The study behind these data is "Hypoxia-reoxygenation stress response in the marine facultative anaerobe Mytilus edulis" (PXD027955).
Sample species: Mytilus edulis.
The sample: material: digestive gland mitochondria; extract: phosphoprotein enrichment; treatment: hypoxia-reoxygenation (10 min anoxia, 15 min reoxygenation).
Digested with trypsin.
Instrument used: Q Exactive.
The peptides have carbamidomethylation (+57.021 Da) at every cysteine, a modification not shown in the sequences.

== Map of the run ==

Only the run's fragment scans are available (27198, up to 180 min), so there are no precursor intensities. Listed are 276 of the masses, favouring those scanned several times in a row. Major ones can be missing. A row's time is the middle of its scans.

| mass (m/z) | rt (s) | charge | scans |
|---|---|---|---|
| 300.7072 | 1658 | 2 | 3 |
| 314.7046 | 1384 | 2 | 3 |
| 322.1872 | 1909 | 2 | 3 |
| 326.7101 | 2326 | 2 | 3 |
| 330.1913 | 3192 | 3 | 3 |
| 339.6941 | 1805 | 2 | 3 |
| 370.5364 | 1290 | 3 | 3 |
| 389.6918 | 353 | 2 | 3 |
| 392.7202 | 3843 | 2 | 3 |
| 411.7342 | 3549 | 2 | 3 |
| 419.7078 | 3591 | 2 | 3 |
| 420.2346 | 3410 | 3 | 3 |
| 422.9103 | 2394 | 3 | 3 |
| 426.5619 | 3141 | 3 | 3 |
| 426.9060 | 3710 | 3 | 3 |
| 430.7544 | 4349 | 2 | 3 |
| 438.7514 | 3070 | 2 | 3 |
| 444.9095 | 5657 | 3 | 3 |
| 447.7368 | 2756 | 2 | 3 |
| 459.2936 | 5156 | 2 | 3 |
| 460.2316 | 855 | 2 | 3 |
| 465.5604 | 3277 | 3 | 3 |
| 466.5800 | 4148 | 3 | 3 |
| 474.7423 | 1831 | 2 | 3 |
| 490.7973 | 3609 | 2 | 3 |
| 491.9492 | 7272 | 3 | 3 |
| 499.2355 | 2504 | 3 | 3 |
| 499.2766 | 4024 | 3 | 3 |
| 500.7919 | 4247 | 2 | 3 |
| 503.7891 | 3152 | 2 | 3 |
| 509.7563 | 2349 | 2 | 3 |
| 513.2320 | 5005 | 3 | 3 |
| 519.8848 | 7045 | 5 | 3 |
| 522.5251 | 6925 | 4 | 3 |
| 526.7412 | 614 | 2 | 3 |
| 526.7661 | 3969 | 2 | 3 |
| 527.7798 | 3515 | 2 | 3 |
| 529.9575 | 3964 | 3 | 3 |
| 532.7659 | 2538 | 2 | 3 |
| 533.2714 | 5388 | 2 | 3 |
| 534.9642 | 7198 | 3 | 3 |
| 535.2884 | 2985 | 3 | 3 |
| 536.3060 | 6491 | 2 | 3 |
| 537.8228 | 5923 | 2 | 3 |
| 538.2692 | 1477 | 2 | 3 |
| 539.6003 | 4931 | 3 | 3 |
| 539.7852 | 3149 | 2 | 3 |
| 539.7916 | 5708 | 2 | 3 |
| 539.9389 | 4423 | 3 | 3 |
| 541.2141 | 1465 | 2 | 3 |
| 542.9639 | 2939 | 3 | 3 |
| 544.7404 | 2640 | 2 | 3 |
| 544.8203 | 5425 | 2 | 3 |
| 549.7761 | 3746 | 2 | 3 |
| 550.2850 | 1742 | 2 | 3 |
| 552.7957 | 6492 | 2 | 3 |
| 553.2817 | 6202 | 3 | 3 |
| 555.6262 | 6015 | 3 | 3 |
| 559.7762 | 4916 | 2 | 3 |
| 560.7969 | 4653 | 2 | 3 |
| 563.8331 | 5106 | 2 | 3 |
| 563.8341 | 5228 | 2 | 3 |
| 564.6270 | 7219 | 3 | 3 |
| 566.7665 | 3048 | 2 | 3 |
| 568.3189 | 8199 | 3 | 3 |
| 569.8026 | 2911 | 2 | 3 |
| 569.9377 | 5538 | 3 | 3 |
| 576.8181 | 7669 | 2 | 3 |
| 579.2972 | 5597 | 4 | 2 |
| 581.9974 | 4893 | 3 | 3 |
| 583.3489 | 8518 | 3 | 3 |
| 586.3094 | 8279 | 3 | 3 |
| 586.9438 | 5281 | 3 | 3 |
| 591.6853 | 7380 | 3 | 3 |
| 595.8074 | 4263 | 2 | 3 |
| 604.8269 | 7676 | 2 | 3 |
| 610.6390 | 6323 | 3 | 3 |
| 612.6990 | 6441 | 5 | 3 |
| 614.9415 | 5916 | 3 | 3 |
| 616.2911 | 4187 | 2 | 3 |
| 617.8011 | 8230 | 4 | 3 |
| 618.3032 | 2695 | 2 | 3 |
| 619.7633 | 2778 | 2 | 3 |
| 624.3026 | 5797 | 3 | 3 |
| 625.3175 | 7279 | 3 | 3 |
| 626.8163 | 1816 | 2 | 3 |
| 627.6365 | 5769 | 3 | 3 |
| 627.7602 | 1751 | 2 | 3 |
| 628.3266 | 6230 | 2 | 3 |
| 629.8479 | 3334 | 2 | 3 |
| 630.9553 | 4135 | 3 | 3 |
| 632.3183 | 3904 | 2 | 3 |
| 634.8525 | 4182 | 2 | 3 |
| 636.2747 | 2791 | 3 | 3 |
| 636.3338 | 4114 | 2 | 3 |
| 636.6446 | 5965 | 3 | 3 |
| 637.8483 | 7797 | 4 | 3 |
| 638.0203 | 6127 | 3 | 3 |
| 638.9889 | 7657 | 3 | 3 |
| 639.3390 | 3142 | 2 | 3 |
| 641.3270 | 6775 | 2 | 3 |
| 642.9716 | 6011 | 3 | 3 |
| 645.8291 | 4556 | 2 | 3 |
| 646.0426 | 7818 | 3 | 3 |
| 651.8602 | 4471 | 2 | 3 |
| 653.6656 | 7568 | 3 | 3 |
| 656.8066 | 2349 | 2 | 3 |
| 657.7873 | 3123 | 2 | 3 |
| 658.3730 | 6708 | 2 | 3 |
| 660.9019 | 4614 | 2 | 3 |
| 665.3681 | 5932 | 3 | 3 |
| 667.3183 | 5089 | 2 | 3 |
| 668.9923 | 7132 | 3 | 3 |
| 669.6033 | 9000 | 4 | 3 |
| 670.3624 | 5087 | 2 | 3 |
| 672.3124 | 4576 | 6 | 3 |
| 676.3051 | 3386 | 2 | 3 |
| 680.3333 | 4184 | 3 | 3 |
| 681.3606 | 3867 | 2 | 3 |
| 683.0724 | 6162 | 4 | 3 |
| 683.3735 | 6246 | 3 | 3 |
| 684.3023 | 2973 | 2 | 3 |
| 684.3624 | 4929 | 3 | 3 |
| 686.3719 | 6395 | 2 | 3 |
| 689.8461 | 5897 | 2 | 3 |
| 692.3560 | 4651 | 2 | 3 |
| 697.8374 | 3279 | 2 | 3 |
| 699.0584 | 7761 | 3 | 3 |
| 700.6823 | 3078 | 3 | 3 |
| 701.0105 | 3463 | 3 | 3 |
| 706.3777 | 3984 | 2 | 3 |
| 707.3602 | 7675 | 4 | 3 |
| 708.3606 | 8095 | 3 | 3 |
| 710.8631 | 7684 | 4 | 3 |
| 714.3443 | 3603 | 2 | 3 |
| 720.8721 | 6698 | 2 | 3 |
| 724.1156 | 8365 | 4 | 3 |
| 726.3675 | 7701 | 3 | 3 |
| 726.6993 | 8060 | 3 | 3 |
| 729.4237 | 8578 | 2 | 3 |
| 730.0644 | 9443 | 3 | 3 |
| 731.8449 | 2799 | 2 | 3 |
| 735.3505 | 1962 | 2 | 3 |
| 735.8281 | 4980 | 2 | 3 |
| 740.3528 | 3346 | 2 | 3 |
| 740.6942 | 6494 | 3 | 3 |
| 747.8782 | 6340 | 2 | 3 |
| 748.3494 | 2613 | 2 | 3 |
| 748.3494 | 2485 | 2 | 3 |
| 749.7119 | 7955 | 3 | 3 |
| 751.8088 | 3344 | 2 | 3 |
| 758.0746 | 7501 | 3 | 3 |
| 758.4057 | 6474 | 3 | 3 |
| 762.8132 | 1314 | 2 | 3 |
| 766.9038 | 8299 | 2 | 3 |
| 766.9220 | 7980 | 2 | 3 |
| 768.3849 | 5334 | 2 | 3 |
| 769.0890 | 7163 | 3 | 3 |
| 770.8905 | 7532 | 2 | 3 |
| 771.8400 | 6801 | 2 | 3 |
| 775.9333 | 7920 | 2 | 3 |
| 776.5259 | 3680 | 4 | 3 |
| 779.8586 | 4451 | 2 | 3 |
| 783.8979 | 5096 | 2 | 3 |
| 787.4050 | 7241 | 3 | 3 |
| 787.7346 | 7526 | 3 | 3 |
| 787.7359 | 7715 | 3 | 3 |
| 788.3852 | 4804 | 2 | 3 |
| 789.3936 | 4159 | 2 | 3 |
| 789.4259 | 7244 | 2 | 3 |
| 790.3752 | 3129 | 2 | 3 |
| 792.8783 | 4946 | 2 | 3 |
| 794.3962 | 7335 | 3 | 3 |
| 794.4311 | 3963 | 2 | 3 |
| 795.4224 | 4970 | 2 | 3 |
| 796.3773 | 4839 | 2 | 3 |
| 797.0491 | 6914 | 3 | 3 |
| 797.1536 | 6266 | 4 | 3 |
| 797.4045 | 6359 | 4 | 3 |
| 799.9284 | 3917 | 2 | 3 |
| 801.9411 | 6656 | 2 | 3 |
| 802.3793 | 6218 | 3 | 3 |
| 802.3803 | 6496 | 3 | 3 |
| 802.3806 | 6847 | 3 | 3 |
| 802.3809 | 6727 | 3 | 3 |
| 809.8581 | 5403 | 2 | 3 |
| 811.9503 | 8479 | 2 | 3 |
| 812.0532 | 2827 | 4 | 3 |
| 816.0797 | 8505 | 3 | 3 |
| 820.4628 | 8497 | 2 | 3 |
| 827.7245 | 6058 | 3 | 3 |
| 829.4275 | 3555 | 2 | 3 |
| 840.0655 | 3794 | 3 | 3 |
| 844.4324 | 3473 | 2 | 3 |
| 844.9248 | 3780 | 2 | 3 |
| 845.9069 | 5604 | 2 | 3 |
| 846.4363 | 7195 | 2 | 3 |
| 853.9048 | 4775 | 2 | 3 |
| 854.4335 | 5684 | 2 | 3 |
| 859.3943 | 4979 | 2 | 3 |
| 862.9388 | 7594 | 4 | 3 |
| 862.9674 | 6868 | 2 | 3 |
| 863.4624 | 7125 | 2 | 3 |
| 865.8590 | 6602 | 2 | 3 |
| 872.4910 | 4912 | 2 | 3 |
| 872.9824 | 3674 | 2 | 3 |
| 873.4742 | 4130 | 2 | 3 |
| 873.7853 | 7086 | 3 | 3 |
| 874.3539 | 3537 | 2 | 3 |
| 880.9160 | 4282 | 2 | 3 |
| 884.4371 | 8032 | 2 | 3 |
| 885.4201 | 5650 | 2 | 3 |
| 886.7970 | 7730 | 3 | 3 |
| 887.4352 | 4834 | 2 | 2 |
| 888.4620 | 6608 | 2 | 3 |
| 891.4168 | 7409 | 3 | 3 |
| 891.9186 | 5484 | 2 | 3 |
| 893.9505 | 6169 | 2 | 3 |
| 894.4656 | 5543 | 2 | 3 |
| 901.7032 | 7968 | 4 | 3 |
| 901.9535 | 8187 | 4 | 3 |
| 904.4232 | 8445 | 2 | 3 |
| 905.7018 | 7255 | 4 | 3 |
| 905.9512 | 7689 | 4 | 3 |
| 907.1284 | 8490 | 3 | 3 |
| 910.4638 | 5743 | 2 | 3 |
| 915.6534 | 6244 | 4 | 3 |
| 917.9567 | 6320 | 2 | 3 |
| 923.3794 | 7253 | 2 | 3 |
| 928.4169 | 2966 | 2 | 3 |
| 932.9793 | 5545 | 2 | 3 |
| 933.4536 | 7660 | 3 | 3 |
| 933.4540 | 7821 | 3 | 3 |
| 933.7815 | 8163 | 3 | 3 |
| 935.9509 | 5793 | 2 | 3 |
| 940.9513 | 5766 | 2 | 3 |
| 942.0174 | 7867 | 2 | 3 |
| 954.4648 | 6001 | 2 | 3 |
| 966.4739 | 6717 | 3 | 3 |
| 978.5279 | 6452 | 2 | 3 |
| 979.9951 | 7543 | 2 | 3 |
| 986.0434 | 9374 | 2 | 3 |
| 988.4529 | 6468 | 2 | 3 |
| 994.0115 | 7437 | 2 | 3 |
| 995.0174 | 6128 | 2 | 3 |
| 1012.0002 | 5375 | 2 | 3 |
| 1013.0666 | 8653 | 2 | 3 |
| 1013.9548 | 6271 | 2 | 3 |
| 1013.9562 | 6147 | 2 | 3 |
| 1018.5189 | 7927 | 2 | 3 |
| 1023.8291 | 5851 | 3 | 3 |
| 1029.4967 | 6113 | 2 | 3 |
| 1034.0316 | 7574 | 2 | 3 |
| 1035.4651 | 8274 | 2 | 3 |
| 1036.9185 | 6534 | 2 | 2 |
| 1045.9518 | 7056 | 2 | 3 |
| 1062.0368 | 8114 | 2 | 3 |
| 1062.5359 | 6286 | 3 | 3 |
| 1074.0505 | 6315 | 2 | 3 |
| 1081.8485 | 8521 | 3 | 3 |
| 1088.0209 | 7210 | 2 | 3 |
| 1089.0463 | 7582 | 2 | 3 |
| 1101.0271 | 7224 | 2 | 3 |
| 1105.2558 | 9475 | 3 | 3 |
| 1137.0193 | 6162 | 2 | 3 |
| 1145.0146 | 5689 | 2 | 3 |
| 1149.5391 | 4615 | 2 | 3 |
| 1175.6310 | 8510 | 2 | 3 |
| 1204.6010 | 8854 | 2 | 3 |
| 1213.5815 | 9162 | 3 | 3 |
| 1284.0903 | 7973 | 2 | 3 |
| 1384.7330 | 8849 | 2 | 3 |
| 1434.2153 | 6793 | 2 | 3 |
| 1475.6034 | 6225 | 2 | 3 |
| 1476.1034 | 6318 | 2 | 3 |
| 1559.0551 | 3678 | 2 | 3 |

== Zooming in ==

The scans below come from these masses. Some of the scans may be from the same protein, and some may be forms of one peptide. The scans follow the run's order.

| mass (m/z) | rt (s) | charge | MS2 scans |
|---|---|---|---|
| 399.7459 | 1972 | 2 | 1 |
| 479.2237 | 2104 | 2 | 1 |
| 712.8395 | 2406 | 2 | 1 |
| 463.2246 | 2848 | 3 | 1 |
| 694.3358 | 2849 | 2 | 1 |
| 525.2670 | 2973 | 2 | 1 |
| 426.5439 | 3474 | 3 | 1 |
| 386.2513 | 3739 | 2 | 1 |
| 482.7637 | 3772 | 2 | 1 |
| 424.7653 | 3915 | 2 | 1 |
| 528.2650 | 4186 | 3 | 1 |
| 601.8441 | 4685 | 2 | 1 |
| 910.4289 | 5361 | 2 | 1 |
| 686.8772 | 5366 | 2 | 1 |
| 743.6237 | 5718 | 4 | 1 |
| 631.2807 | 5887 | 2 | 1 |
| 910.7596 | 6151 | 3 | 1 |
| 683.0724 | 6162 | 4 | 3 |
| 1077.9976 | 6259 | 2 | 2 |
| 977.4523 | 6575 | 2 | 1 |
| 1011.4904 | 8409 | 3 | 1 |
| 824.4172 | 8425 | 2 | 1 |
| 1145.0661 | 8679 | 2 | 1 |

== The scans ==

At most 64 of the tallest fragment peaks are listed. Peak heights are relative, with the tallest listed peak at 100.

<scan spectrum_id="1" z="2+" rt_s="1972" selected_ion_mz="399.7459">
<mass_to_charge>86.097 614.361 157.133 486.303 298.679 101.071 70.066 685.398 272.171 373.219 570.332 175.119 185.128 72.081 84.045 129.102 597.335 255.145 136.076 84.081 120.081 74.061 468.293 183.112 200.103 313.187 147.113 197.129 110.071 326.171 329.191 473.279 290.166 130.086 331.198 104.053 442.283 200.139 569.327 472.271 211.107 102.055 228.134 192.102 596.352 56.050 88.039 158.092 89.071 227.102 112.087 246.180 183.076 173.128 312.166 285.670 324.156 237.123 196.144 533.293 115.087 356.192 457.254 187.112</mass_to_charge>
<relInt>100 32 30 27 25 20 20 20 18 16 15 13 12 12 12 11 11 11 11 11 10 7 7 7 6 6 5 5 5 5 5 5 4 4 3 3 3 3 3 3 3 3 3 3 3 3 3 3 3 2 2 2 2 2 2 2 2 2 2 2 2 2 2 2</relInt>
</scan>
Best match: LAQLTPR
Probability correct: 99%
From: SPG7 (MEDL_35128, A0A8S3SYF0)
Interpreted peaks:
ion	m/z
immonium P	70.07
immonium T	74.06
immonium Q-NH3	84.05
immonium L/I	86.10
immonium Q	101.07
immonium R-NH3	112.09
a2	157.13
y1-NH3	158.09
y1	175.12
b2	185.13
internal AQ	200.10
y2-NH3	255.15
y2	272.17
y5-H2O 2+	298.68
b3	313.19
y3-NH3	356.19
y3	373.22
y4-H2O	468.29
y4	486.30
y5-H2O	596.35
y5-NH3	597.34
y5	614.36
y6	685.40

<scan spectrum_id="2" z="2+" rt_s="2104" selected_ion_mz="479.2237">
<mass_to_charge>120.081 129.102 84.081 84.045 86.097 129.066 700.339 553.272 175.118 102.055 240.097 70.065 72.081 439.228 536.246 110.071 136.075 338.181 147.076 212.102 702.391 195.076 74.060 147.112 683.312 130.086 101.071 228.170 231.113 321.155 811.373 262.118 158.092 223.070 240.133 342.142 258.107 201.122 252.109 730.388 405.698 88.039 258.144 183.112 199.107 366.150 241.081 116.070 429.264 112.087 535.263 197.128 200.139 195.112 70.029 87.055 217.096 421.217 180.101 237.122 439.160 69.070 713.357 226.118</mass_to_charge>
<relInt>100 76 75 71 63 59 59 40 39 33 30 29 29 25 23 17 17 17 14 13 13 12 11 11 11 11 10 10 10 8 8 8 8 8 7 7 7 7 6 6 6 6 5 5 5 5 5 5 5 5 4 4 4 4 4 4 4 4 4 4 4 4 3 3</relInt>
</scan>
Best match: EQFNTYR
Probability correct: 99%
From: Reticulocalbin-3 (MEDL_57791, A0A8S3UI40)
Interpreted peaks:
ion	m/z
immonium T	74.06
immonium E-H2O	84.05
immonium N	87.06
immonium Q	101.07
a1	102.06
immonium R-NH3	112.09
immonium F	120.08
immonium Y	136.08
y1-NH3	158.09
y1	175.12
b2-H2O	240.10
b2-NH3	241.08
b2	258.11
y2-NH3	321.16
y2	338.18
y6-H2O 2+	405.70
y3-H2O	421.22
y3	439.23
y4-H2O	535.26
y4-NH3	536.25
y4	553.27
y5-NH3	683.31
y5	700.34
y6-NH3	811.37

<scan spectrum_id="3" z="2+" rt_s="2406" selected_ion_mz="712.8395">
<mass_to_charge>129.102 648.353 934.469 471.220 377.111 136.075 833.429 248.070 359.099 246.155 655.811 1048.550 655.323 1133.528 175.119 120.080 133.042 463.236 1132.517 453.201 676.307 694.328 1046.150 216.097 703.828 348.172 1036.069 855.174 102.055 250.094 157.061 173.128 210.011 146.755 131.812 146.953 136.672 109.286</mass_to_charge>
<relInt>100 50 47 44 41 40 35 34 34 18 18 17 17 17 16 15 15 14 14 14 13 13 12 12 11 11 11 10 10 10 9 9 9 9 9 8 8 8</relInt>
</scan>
Best match: CSELTQEICRK selected as M+1
Probability correct: 99%
From: isocitrate dehydrogenase (NAD(+)) (MEDL_51462, A0A8S3TZL8)
Interpreted peaks:
ion	m/z
immonium E	102.06
y1-H2O	129.10
a1	133.04
b2	248.07
b3-H2O	359.10
b3	377.11
y3	463.24
p-NH3 2+	703.83
y6	833.43
y7	934.47

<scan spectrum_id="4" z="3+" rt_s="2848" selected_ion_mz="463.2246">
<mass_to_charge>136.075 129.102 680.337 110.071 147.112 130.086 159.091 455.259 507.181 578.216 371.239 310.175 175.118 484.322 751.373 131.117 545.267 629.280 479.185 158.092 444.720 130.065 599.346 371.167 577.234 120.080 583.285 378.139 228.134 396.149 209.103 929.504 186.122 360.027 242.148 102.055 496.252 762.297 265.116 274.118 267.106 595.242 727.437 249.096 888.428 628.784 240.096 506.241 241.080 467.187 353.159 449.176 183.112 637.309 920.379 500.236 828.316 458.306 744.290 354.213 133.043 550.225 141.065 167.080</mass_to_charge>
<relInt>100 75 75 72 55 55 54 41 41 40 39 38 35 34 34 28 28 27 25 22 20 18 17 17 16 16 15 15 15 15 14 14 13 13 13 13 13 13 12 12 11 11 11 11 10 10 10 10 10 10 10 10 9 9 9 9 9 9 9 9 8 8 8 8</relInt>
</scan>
Best match: IQEEHAPSWYK
Probability correct: 99%
From: Cytochrome c oxidase subunit 3 (A0A2C9PH97)
Interpreted peaks:
ion	m/z
immonium E	102.06
immonium H	110.07
y1-H2O	129.10
y1-NH3	130.09
immonium Y	136.08
y1	147.11
immonium W	159.09
internal HA	209.10
b2	242.15
internal EH-H2O	249.10
internal EH	267.11
internal SW	274.12
y2	310.18
internal PSW-H2O	353.16
internal PSW	371.17
internal EEH-H2O	378.14
internal EEH	396.15
y7 2+	444.72
internal EEHA	467.19
y3	496.25
b4	500.24
y4	583.29
y10-H2O 2+	628.78
y10-NH3 2+	629.28
y5	680.34
y6	751.37
y7	888.43

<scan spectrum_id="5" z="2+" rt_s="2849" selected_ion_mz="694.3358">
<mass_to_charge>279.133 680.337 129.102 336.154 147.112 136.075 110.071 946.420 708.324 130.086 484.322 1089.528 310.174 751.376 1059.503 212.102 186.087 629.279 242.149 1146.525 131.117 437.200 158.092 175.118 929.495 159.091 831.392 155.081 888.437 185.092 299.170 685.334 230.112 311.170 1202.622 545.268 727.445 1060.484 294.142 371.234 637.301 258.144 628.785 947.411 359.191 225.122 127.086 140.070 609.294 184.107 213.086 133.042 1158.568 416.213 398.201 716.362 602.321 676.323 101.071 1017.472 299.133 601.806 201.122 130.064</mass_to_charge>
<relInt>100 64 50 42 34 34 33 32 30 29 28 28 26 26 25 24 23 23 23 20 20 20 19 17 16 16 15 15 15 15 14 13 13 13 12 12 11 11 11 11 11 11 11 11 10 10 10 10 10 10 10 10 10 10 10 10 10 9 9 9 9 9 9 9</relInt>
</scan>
Same neutral mass as scan 4, at another charge and at about the same time. The peaks in common include that scan's b2, y1, y2, y5, y6 and y7.
Best match: IQEEHAPSWYK
Probability correct: 99%
From: Cytochrome c oxidase subunit 3 (A0A2C9PH97)
Interpreted peaks:
ion	m/z
immonium Q	101.07
immonium H	110.07
y1-H2O	129.10
y1-NH3	130.09
immonium Y	136.08
y1	147.11
immonium W	159.09
b2-NH3	225.12
b2	242.15
y2	310.17
a5	609.29
y10-H2O 2+	628.79
y10-NH3 2+	629.28
b5	637.30
y5	680.34
p-H2O 2+	685.33
b6	708.32
y6	751.38
y7	888.44
y8	1017.47
b9-H2O	1060.48
y9	1146.53

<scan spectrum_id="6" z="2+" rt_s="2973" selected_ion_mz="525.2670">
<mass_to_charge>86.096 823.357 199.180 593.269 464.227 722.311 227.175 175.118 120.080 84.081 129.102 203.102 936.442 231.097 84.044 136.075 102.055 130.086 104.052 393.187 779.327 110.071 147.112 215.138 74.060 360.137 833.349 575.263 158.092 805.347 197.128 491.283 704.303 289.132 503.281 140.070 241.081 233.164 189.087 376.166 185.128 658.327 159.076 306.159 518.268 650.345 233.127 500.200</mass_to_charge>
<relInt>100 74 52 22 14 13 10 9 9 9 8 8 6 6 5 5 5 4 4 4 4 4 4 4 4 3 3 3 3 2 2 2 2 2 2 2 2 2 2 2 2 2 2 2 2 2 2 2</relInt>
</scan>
Best match: LITEEASMR
Probability correct: 99%
From: isocitrate dehydrogenase (NAD(+)) (MEDL_51462, A0A8S3TZL8)
Interpreted peaks:
ion	m/z
immonium T	74.06
immonium E-H2O	84.04
immonium L/I	86.10
immonium E	102.06
immonium M	104.05
y1-NH3	158.09
internal AS	159.08
y1	175.12
internal IT-H2O	197.13
a2	199.18
internal TE-CO	203.10
internal IT	215.14
b2	227.18
internal TE	231.10
y2-NH3	289.13
y2	306.16
internal TEE	360.14
y3-NH3	376.17
y3	393.19
y4	464.23
y5-H2O	575.26
y5	593.27
y6-H2O	704.30
y6	722.31
y7-H2O	805.35
y7	823.36
y8	936.44

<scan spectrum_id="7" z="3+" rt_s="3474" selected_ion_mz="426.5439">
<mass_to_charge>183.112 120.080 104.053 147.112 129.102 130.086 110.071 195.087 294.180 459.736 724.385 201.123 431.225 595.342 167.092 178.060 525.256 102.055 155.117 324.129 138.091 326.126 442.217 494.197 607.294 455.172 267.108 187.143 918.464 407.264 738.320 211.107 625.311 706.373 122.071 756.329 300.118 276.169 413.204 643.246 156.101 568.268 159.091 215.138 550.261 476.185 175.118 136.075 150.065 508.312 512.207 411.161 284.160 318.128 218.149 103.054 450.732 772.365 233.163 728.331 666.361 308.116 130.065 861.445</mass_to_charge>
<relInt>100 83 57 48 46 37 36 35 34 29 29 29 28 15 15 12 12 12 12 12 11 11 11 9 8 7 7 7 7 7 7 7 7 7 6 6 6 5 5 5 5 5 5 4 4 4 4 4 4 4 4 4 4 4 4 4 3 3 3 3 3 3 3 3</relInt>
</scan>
Best match: unknown

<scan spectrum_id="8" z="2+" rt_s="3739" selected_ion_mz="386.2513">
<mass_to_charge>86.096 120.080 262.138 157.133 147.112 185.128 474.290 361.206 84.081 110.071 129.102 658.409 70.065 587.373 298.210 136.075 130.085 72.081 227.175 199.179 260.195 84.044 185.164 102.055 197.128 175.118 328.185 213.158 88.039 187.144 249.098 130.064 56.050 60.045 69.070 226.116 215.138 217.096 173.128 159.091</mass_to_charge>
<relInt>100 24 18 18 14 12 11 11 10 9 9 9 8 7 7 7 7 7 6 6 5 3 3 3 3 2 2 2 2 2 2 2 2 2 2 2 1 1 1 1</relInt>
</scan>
Best match: LAILVDK
Probability correct: 99%
From: Reticulocalbin-3 (MEDL_57791, A0A8S3UI40)
Interpreted peaks:
ion	m/z
immonium V	72.08
immonium K-NH3	84.08
immonium L/I	86.10
immonium D	88.04
y1-H2O	129.10
y1-NH3	130.09
y1	147.11
a2	157.13
b2	185.13
internal LV-CO	185.16
internal IL-CO	199.18
internal LV	213.16
internal IL	227.18
y2	262.14
b3	298.21
internal LVD	328.19
y3	361.21
y4	474.29
y5	587.37
y6	658.41

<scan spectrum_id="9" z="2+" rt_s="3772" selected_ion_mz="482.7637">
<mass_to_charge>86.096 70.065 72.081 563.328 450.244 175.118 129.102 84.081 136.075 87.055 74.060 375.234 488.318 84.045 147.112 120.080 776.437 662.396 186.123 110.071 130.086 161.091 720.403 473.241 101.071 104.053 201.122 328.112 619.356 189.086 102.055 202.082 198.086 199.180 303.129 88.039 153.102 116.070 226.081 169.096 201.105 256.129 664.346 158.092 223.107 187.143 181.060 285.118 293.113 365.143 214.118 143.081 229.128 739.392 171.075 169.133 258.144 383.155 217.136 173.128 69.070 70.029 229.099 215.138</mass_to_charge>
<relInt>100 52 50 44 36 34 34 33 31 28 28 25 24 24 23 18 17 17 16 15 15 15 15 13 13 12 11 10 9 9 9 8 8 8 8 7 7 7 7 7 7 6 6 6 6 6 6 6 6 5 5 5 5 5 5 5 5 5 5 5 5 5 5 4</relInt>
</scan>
Best match: TSNVLGFAR
Probability correct: 99%
From: SPG7 (MEDL_35128, A0A8S3SYF0)
Interpreted peaks:
ion	m/z
immonium V	72.08
a1	74.06
immonium L/I	86.10
immonium N	87.06
immonium F	120.08
y1-NH3	158.09
a2	161.09
b2-H2O	171.08
y1	175.12
internal NV-CO	186.12
b2	189.09
internal SN	202.08
internal NV	214.12
y2-NH3	229.13
b3-H2O	285.12
b3	303.13
y4	450.24
y5	563.33
y6	662.40
y7	776.44

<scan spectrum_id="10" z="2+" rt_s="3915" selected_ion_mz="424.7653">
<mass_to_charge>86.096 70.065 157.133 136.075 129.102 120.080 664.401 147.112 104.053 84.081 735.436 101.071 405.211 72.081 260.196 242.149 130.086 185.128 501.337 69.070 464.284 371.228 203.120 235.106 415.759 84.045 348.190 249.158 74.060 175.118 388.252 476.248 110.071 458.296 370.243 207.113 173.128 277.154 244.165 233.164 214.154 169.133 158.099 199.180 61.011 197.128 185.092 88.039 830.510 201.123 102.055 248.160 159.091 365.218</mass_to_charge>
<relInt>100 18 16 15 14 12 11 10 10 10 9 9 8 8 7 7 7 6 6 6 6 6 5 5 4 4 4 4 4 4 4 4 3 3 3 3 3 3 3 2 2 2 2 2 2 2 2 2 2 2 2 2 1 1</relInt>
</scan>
Best match: IAYLQIK
Probability correct: 99%
From: SPG7 (MEDL_35128, A0A8S3SYF0)
Interpreted peaks:
ion	m/z
immonium Q-NH3	84.05
immonium K-NH3	84.08
immonium L/I	86.10
immonium Q	101.07
y1-H2O	129.10
y1-NH3	130.09
immonium Y	136.08
y1	147.11
a2	157.13
b2	185.13
internal AY-CO	207.11
internal LQ-CO	214.15
internal AY	235.11
internal LQ	242.15
internal YL-CO	249.16
y2	260.20
internal YL	277.15
b3	348.19
y3-H2O	370.24
y3-NH3	371.23
y3	388.25
internal YLQ	405.21
p-H2O 2+	415.76
internal AYLQ	476.25
y4	501.34
y5	664.40
y6	735.44

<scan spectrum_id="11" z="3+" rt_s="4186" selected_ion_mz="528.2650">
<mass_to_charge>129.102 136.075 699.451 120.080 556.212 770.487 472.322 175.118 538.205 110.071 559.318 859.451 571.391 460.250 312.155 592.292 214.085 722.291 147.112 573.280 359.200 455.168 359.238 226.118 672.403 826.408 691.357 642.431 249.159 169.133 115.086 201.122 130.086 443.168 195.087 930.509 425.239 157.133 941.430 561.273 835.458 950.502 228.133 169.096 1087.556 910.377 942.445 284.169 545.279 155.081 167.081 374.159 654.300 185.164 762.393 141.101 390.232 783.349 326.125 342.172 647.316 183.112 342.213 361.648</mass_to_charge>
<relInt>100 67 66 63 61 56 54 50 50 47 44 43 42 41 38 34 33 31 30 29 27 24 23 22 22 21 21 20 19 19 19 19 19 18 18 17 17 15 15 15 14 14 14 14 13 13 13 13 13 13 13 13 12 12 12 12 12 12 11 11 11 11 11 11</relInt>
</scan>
Best match: FM[+15.9949]VTHDYLVTPSR selected as M+1
Probability correct: 98%
From: TRPL translocation defect protein 14 (MEDL_8029, A0A8S3Q7R6)
Interpreted peaks:
ion	m/z
immonium H	110.07
immonium F	120.08
immonium Y	136.08
y1	175.12
y3-NH3	342.17
y3	359.20
b6 2+	374.16
y4	460.25
y5	559.32
y6	672.40
y7	835.46
b7	910.38
y8	950.50
y9	1087.56

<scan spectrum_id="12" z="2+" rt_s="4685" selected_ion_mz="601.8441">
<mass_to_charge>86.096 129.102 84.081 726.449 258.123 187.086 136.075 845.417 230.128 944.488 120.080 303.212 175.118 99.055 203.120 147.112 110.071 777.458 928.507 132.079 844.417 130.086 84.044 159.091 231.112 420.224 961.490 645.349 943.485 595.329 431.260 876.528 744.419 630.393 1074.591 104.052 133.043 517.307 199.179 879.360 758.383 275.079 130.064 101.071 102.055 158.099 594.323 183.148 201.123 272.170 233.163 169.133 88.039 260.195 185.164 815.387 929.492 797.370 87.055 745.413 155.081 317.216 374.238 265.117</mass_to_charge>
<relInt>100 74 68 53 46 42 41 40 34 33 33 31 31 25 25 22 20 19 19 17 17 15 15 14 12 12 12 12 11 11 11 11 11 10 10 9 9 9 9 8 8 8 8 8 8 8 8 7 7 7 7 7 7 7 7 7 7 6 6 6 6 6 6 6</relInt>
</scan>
Best match: KLDLALECLK
Probability correct: 99%
From: FusA (MEDL_41049, A0A8S3T2H5)
Interpreted peaks:
ion	m/z
immonium E-H2O	84.04
immonium K-NH3	84.08
immonium L/I	86.10
immonium D	88.04
immonium E	102.06
y1-H2O	129.10
y1-NH3	130.09
immonium C(cam)	133.04
y1	147.11
y2	260.20
y3	420.22
b8	943.49
y8	961.49
Probable second peptide in the scan: AWVSYYGGGIK/2 at m/z 600.80, with b2 258.12, y3 317.22, y4 374.24, y5 431.26, y6 594.32, y8 844.42

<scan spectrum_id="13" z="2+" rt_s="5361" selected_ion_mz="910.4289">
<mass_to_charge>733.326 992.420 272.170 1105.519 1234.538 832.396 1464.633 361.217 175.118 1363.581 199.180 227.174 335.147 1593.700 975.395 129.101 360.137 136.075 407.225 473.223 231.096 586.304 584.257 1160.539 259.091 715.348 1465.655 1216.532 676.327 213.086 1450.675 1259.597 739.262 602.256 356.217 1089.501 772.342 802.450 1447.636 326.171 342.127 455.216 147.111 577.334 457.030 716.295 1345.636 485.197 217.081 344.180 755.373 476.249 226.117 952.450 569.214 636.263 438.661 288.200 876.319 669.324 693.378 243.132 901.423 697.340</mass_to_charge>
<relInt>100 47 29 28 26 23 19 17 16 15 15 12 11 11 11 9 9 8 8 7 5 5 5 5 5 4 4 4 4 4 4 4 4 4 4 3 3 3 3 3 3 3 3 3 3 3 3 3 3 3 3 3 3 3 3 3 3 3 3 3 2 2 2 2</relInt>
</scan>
Best match: ILETEELCVPCDSVR
Probability correct: 99%
From: THD domain-containing protein (MEDL_16828, A0A8S3QZT2)
Interpreted peaks:
ion	m/z
y1	175.12
a2	199.18
internal ET-H2O	213.09
b2	227.17
internal ET	231.10
internal LE	243.13
internal EE	259.09
internal LET-H2O	326.17
internal ETE-H2O	342.13
internal LET	344.18
b3	356.22
internal ETE	360.14
y3	361.22
internal LETE	473.22
y4	476.25
b5	586.30
y5	636.26
b6-H2O	697.34
b6	715.35
y6-NH3	716.30
y6	733.33
y7	832.40
p-H2O 2+	901.42
y8-NH3	975.40
y8	992.42
y9	1105.52
y10-H2O	1216.53
y10	1234.54
y11	1363.58
y12-NH3	1447.64
y12	1464.63
y13	1593.70

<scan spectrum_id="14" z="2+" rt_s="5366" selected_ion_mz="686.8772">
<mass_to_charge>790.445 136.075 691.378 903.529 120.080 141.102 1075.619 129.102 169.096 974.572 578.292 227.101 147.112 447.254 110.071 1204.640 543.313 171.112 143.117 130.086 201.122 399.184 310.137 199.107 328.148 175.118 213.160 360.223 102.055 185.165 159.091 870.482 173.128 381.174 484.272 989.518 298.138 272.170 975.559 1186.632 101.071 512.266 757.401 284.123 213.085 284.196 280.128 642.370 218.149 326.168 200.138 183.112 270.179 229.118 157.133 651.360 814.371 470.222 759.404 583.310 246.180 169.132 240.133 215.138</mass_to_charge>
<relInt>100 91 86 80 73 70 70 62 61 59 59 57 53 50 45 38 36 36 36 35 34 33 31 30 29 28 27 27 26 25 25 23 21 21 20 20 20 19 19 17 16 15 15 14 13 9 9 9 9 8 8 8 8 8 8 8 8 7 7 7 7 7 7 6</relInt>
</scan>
Best match: APETALVLMSGGVK
Probability correct: 99%
From: TRPL translocation defect protein 14 (MEDL_8029, A0A8S3Q7R6)
Interpreted peaks:
ion	m/z
immonium E	102.06
y1-H2O	129.10
y1-NH3	130.09
a2	141.10
y1	147.11
b2	169.10
internal LV-CO	185.17
internal PE-CO	199.11
internal LV	213.16
internal PE	227.10
y2	246.18
b3-H2O	280.13
internal ALV	284.20
b3	298.14
internal PET-H2O	310.14
internal PET	328.15
y4	360.22
b4-H2O	381.17
b4	399.18
y5	447.25
b5	470.22
internal PETAL	512.27
y6	578.29
b6	583.31
y13 2+	651.36
y7	691.38
y8	790.45
y9	903.53
y10	974.57
y11	1075.62

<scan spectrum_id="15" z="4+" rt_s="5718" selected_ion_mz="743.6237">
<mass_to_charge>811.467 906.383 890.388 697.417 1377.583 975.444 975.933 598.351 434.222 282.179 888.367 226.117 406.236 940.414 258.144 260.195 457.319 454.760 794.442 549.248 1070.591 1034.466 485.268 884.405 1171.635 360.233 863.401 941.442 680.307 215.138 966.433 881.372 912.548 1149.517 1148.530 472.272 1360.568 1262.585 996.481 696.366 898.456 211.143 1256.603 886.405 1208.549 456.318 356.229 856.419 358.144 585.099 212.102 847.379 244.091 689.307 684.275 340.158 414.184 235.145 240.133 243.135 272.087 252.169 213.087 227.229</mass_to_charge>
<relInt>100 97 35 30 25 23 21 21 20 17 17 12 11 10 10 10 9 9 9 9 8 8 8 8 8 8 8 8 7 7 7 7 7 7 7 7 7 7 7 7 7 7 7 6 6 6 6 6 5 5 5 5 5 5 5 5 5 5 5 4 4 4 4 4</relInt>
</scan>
Best match: NKIELVNPLAVSSDIDNNKPMEDSAEK selected as M+1
Probability correct: 99%
From: SPG7 (MEDL_35128, A0A8S3SYF0)
Interpreted peaks:
ion	m/z
internal PL	211.14
internal NP	212.10
b2-NH3	226.12
b4 2+	243.14
y2-H2O	258.14
internal PLA	282.18
b3	356.23
internal PME	358.14
b7 2+	406.24
y4	434.22
b8 2+	454.76
b4	485.27
y5	549.25
b5	598.35
y12-H2O 2+	680.31
y12 2+	689.31
b6	697.42
b7-NH3	794.44
b7	811.47
y16-H2O 2+	881.37
y8-H2O	888.37
y16 2+	890.39
y8	906.38
y18-H2O 2+	966.43
y18 2+	975.44
y9	1034.47
y10	1148.53
y11	1262.59
y12-NH3	1360.57
y12	1377.58

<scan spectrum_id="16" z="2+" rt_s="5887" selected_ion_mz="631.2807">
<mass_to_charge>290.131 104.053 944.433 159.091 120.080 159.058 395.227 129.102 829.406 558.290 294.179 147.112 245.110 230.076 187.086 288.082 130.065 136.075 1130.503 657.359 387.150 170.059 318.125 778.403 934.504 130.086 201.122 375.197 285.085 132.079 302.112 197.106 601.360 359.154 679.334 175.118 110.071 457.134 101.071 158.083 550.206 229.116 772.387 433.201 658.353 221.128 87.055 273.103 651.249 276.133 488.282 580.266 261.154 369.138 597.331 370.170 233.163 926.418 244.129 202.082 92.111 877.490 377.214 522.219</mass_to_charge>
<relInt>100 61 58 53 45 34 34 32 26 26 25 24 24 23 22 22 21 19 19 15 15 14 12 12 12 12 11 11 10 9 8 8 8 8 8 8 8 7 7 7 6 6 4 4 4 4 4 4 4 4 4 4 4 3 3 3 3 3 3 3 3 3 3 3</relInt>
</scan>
Best match: MWDGDVYTFK
Probability correct: 99%
From: Cytochrome c oxidase subunit 3 (A0A2C9PH97)
Interpreted peaks:
ion	m/z
immonium M	104.05
immonium F	120.08
y1-H2O	129.10
y1-NH3	130.09
immonium Y	136.08
y1	147.11
immonium W	159.09
internal DGD	288.08
a2	290.13
y2	294.18
internal WD	302.11
b2	318.13
y3-H2O	377.21
internal DGDV	387.15
y3	395.23
y4	558.29
y5	657.36
y6	772.39
y7	829.41
y8-H2O	926.42
y8	944.43
y9	1130.50

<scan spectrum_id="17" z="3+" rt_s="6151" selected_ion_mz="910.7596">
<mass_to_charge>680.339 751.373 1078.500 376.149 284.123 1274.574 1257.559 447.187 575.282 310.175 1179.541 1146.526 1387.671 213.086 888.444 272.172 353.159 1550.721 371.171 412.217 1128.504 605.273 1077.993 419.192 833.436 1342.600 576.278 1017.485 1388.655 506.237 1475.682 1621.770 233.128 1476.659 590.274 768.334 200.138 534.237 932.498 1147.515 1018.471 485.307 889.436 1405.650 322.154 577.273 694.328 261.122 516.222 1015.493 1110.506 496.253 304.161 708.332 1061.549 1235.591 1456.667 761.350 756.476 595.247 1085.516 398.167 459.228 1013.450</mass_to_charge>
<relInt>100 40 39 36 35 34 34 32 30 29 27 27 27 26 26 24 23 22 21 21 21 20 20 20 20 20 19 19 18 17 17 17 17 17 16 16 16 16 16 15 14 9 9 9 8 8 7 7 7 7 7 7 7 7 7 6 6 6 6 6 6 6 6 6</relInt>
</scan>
Best match: YPDAKPSWYAYIQEEHAPSWYK selected as M+1
Probability correct: 99%
From: Cytochrome c oxidase subunit 3 (A0A2C9PH97)
Interpreted peaks:
ion	m/z
internal AK	200.14
internal PD	213.09
a2	233.13
b2	261.12
internal PDA	284.12
y2	310.18
internal PSW-H2O	353.16
internal PSW	371.17
b3	376.15
internal YAY	398.17
internal PDAK	412.22
a4	419.19
b4	447.19
y3	496.25
b5	575.28
b10 2+	590.27
internal PSWYA	605.27
y5	680.34
y11 2+	694.33
y6	751.37
internal PSWYAY	768.33
y7	888.44
y8	1017.49
y17 2+	1077.99
y17 2+ iso1	1078.50
y9-H2O	1128.50
y9	1146.53
b10	1179.54
y10-NH3	1257.56
y10	1274.57
b11	1342.60
y11	1387.67
y12	1550.72
y13	1621.77

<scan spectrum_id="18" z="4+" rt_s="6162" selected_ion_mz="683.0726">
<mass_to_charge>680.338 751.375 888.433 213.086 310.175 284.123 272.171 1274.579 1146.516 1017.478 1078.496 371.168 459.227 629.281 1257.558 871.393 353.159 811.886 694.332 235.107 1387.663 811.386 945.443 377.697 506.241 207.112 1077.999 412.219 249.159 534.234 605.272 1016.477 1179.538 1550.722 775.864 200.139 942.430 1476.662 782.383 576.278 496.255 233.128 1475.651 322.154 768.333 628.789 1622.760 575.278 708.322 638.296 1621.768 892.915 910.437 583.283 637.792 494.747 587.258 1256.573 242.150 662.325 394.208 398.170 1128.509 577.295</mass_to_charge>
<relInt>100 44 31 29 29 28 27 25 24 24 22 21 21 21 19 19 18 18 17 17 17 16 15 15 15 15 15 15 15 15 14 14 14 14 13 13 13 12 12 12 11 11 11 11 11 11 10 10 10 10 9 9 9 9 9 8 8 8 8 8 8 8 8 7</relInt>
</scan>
Against scan 5, this peptide measures about 1341.60 Da heavier. The peaks in common include that scan's y2, y5, y6, y7, y8 and y9.
Best match: YPDAKPSWYAYIQEEHAPSWYK
Probability correct: 99%
From: Cytochrome c oxidase subunit 3 (A0A2C9PH97)
Interpreted peaks:
ion	m/z
internal AK	200.14
internal YA-CO	207.11
internal PD	213.09
a2	233.13
internal YA	235.11
internal IQ	242.15
internal PDA	284.12
y2	310.18
internal PSW-H2O	353.16
internal PSW	371.17
internal YAY	398.17
internal PDAK	412.22
y3	496.26
internal PSWY	534.23
b5	575.28
y4	583.28
internal PSWYA	605.27
y10-H2O 2+	628.79
y10-NH3 2+	629.28
y10 2+	637.79
y10 2+ iso1	638.30
y5-H2O	662.33
y5	680.34
y11 2+	694.33
y6	751.38
internal PSWYAY	768.33
y12 2+	775.86
y13 2+	811.39
y13 2+ iso1	811.89
y7	888.43
y14 2+	892.92
b8	945.44
y8	1017.48
y17 2+	1078.00
y17 2+ iso1	1078.50
y9-H2O	1128.51
y9	1146.52
b10	1179.54
y10-H2O	1256.57
y10-NH3	1257.56
y10	1274.58
y11	1387.66
y12	1550.72
y13	1621.77
y13 iso1	1622.76

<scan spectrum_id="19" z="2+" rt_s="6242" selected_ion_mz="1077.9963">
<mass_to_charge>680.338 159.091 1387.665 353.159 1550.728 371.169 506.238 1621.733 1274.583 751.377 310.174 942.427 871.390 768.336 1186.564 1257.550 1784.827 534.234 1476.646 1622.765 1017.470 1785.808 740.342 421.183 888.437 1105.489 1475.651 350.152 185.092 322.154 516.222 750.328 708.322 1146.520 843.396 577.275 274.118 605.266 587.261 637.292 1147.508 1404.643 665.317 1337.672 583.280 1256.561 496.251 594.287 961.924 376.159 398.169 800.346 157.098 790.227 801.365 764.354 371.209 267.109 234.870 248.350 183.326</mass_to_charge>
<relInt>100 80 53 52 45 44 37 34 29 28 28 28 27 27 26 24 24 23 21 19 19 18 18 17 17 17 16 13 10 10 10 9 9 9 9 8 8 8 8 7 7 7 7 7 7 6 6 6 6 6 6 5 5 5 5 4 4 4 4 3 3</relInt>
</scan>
Compared with scan 18, this peptide measures about 574.28 Da lighter. The peaks in common include scan 18's y6, y7, y8, y9, y10, y11, y12 and y13. Shifted by that mass: that scan's b8 to 371.17 (b3 here), b10 to 605.27 (b5 here).
Best match: PSWYAYIQEEHAPSWYK
Probability correct: 95%
From: Cytochrome c oxidase subunit 3 (A0A2C9PH97)
Interpreted peaks:
ion	m/z
a2	157.10
immonium W	159.09
b2	185.09
internal EH	267.11
internal SW	274.12
y2	310.17
internal WY-CO	322.15
internal WY	350.15
b3-H2O	353.16
b3	371.17
internal YAY	398.17
internal WYA	421.18
y3	496.25
a4	506.24
b4-H2O	516.22
b4	534.23
a5	577.28
y4	583.28
b5-H2O	587.26
b5	605.27
y5	680.34
a6	740.34
b6-H2O	750.33
y6	751.38
b6	768.34
y7	888.44
y8	1017.47
y9	1146.52
y10-H2O	1256.56
y10-NH3	1257.55
y10	1274.58
y11	1387.67
b11	1404.64
b12	1475.65
b12 iso1	1476.65
y12	1550.73
y13	1621.73
y14	1784.83

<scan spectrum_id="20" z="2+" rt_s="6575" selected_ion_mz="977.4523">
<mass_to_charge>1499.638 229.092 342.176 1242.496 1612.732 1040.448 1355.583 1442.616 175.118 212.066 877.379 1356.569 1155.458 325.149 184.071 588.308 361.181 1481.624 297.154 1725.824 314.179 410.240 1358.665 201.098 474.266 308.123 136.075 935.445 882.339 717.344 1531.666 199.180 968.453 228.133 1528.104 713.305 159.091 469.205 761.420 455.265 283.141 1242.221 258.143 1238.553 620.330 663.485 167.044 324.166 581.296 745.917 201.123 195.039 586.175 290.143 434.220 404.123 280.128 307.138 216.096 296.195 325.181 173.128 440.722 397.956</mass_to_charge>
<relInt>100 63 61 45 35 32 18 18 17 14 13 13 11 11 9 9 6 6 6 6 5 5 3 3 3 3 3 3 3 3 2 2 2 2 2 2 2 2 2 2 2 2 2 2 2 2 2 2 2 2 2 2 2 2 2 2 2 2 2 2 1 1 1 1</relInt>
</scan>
Best match: NNLIGSLSDYCENIADR
Probability correct: 99%
From: FusA (MEDL_41049, A0A8S3T2H5)
Interpreted peaks:
ion	m/z
immonium Y	136.08
internal SL-CO	173.13
y1	175.12
a2	201.10
internal SL	201.12
b2-NH3	212.07
internal NL	228.13
b2	229.09
internal IGS	258.14
y2	290.14
a3	314.18
b3-H2O	324.17
b3-NH3	325.15
b3	342.18
y3	361.18
internal CEN	404.12
b4	455.27
y4	474.27
b6-H2O	581.30
y5	588.31
y12-NH3 2+	713.31
y6	717.34
y7	877.38
p-H2O 2+	968.45
y8	1040.45
y9	1155.46
y10	1242.50
y11	1355.58
y12	1442.62
y13-H2O	1481.62
y13	1499.64
y14	1612.73
y15	1725.82

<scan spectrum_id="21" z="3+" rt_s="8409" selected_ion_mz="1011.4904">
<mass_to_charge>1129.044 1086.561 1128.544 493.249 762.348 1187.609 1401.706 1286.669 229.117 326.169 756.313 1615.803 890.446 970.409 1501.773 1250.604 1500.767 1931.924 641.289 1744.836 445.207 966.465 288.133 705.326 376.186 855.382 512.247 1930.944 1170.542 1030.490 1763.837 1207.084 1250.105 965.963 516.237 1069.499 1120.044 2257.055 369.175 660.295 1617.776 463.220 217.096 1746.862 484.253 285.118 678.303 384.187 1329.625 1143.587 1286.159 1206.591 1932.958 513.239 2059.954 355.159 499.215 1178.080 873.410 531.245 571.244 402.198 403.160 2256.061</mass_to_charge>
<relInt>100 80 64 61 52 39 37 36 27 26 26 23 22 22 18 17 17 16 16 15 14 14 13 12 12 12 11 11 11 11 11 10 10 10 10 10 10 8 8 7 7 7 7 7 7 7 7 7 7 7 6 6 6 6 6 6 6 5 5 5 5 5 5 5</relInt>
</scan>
Best match: DIFSASGVPVEWEDVDVTPVKGPDGNFR
Probability correct: 99%
From: isocitrate dehydrogenase (NAD(+)) (MEDL_51462, A0A8S3TZL8)
Interpreted peaks:
ion	m/z
b2	229.12
internal PVE	326.17
b3	376.19
b4-H2O	445.21
b4	463.22
y4	493.25
internal PVEW	512.25
b5-H2O	516.24
internal PVEWE	641.29
b7-H2O	660.30
b7	678.30
y6	705.33
internal PVEWED	756.31
y7	762.35
y8-NH3	873.41
y8	890.45
y17 2+	965.96
y17 2+ iso1	966.47
y18 2+	1030.49
y10	1086.56
y20-NH3 2+	1120.04
y20 2+	1128.54
y20 2+ iso1	1129.04
y21 2+	1178.08
y11	1187.61
y22 2+	1206.59
y22 2+ iso1	1207.08
y23 2+	1250.11
y23 2+ iso1	1250.60
y12	1286.67
y13	1401.71
y14	1500.77
y14 iso1	1501.77
y15	1615.80
y16	1744.84
y17	1930.94
y18	2059.95
y20	2256.06
y20 iso1	2257.06

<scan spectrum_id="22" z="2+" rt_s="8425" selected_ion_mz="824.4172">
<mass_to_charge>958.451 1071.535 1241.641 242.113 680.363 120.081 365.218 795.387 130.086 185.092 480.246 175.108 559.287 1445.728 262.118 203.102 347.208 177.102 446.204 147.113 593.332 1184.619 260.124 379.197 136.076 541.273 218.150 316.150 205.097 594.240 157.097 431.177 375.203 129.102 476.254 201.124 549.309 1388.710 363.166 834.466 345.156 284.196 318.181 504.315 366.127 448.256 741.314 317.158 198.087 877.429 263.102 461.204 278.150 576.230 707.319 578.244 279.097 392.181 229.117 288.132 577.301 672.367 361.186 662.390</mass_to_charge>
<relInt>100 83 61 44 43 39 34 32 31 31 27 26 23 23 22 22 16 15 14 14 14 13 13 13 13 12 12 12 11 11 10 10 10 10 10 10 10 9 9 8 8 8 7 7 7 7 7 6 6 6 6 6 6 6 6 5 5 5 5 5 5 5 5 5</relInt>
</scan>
Best match: TTGFGLIYDSLDFAK
Probability correct: 99%
From: 40S ribosomal protein S24 (MEDL_55825, A0A8S3UIK7)
Interpreted peaks:
ion	m/z
immonium F	120.08
y1-H2O	129.10
y1-NH3	130.09
immonium Y	136.08
y1	147.11
a2	175.11
internal GF-CO	177.10
b2-H2O	185.09
y2-NH3	201.12
b2	203.10
internal GF	205.10
y2	218.15
internal LD	229.12
b3-H2O	242.11
b3	260.12
internal GFG	262.12
internal DF	263.10
internal YD	279.10
internal GLI	284.20
internal DSL	316.15
internal FGL	318.18
y3-H2O	347.21
internal TGFG	363.17
y3	365.22
internal YDS	366.13
internal GFGL	375.20
internal IYD	392.18
internal DSLD	431.18
b5-H2O	446.20
y4	480.25
b6-H2O	559.29
b6	577.30
y5	593.33
b7-H2O	672.37
y6	680.36
y7	795.39
y8	958.45
y9	1071.54
y10	1184.62
y11	1241.64
y12	1388.71
y13	1445.73

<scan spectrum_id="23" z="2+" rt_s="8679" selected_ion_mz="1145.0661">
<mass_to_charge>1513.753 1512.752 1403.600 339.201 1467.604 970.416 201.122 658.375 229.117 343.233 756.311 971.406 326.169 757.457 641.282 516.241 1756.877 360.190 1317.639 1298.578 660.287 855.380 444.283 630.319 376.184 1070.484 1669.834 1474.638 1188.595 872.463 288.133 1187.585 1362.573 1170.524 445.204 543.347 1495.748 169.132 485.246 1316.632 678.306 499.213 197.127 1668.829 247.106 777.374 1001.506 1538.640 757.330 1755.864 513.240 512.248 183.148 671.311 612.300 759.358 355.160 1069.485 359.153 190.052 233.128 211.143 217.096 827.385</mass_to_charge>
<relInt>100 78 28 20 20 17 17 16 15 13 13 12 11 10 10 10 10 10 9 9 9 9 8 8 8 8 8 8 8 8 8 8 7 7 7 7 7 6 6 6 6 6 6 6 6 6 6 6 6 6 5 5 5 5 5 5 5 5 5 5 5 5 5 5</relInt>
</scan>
Against scan 21, this peptide measures about 743.33 Da lighter. Shared peaks include that scan's b2, b3 and b7. Moved by the same mass: that scan's y10 to 343.23 (y3 here), y11 to 444.28 (y4 here), y12 to 543.35 (y5 here), y13 to 658.38 (y6 here), y15 to 872.46 (y8 here).
Best match: DIFSASGVPVEWEDVDVTPVK
Probability correct: 99%
From: isocitrate dehydrogenase (NAD(+)) (MEDL_51462, A0A8S3TZL8)
Interpreted peaks:
ion	m/z
a2	201.12
b2	229.12
internal PVE	326.17
y3	343.23
b3	376.18
y4	444.28
b4-H2O	445.20
internal PVEW	512.25
b5-H2O	516.24
y5	543.35
y6	658.38
b7-H2O	660.29
b7	678.31
internal PVEWED	756.31
b8-H2O	759.36
b8	777.37
y8	872.46
y9	1001.51
y10	1187.59
y10 iso1	1188.60
y11	1316.63
y11 iso1	1317.64
y13	1512.75
y13 iso1	1513.75
y15	1668.83
y15 iso1	1669.83
y16	1755.86
y16 iso1	1756.88

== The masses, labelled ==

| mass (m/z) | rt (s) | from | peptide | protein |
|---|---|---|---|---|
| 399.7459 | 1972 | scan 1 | LAQLTPR | SPG7 (A0A8S3SYF0) |
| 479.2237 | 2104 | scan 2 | EQFNTYR | Reticulocalbin-3 (A0A8S3UI40) |
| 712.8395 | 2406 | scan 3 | CSELTQEICRK selected as M+1 | isocitrate dehydrogenase (NAD(+)) (A0A8S3TZL8) |
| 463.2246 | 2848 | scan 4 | IQEEHAPSWYK | Cytochrome c oxidase subunit 3 (A0A2C9PH97) |
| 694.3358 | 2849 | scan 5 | IQEEHAPSWYK | Cytochrome c oxidase subunit 3 (A0A2C9PH97) |
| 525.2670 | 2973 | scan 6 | LITEEASMR | isocitrate dehydrogenase (NAD(+)) (A0A8S3TZL8) |
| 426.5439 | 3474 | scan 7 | unassigned | - |
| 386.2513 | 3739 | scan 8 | LAILVDK | Reticulocalbin-3 (A0A8S3UI40) |
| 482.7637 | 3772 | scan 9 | TSNVLGFAR | SPG7 (A0A8S3SYF0) |
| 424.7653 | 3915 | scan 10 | IAYLQIK | SPG7 (A0A8S3SYF0) |
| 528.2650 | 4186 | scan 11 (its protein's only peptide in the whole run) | FM[+15.9949]VTHDYLVTPSR selected as M+1 | TRPL translocation defect protein 14 (A0A8S3Q7R6) (rests on one peptide) |
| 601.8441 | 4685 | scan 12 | KLDLALECLK | FusA (A0A8S3T2H5) |
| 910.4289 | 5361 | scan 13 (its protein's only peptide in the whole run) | ILETEELCVPCDSVR | THD domain-containing protein (A0A8S3QZT2) (rests on one peptide) |
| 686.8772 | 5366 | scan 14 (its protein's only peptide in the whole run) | APETALVLMSGGVK | TRPL translocation defect protein 14 (A0A8S3Q7R6) (rests on one peptide) |
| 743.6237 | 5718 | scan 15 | NKIELVNPLAVSSDIDNNKPMEDSAEK selected as M+1 | SPG7 (A0A8S3SYF0) |
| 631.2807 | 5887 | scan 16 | MWDGDVYTFK | Cytochrome c oxidase subunit 3 (A0A2C9PH97) |
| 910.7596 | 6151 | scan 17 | YPDAKPSWYAYIQEEHAPSWYK selected as M+1 | Cytochrome c oxidase subunit 3 (A0A2C9PH97) |
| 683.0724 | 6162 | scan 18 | YPDAKPSWYAYIQEEHAPSWYK | Cytochrome c oxidase subunit 3 (A0A2C9PH97) |
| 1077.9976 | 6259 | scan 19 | PSWYAYIQEEHAPSWYK | Cytochrome c oxidase subunit 3 (A0A2C9PH97) |
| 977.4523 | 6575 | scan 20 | NNLIGSLSDYCENIADR | FusA (A0A8S3T2H5) |
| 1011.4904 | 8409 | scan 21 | DIFSASGVPVEWEDVDVTPVKGPDGNFR | isocitrate dehydrogenase (NAD(+)) (A0A8S3TZL8) |
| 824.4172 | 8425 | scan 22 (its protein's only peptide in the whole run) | TTGFGLIYDSLDFAK | 40S ribosomal protein S24 (A0A8S3UIK7) (rests on one peptide) |
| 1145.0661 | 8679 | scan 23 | DIFSASGVPVEWEDVDVTPVK | isocitrate dehydrogenase (NAD(+)) (A0A8S3TZL8) |

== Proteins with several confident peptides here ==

- Scans 1, 9, 10 and 15: 4 peptides of SPG7 (MEDL_35128, A0A8S3SYF0). These scans cover residues 479-485, 570-578, 627-633 and 723-749 of its 749 residues.
- Scans 2 and 8: 2 peptides of Reticulocalbin-3 (MEDL_57791, A0A8S3UI40). These scans cover residues 54-60 and 276-282 of its 356 residues.
- Scans 3, 6, 21 and 23: 4 peptides of isocitrate dehydrogenase (NAD(+)) (MEDL_51462, A0A8S3TZL8). These scans cover residues 53-80, 171-179 and 272-282 of its 287 residues.
- Scans 4, 5, 16, 17, 18 and 19: 4 peptides of Cytochrome c oxidase subunit 3 (A0A2C9PH97). These scans cover residues 81-112 of its 119 residues.
- Scans 11 and 14: 2 peptides of TRPL translocation defect protein 14 (MEDL_8029, A0A8S3Q7R6). These scans cover residues 74-87 and 271-283 of its 426 residues.
- Scans 12 and 20: 2 peptides of FusA (MEDL_41049, A0A8S3T2H5). These scans cover residues 191-207 and 412-421 of its 688 residues.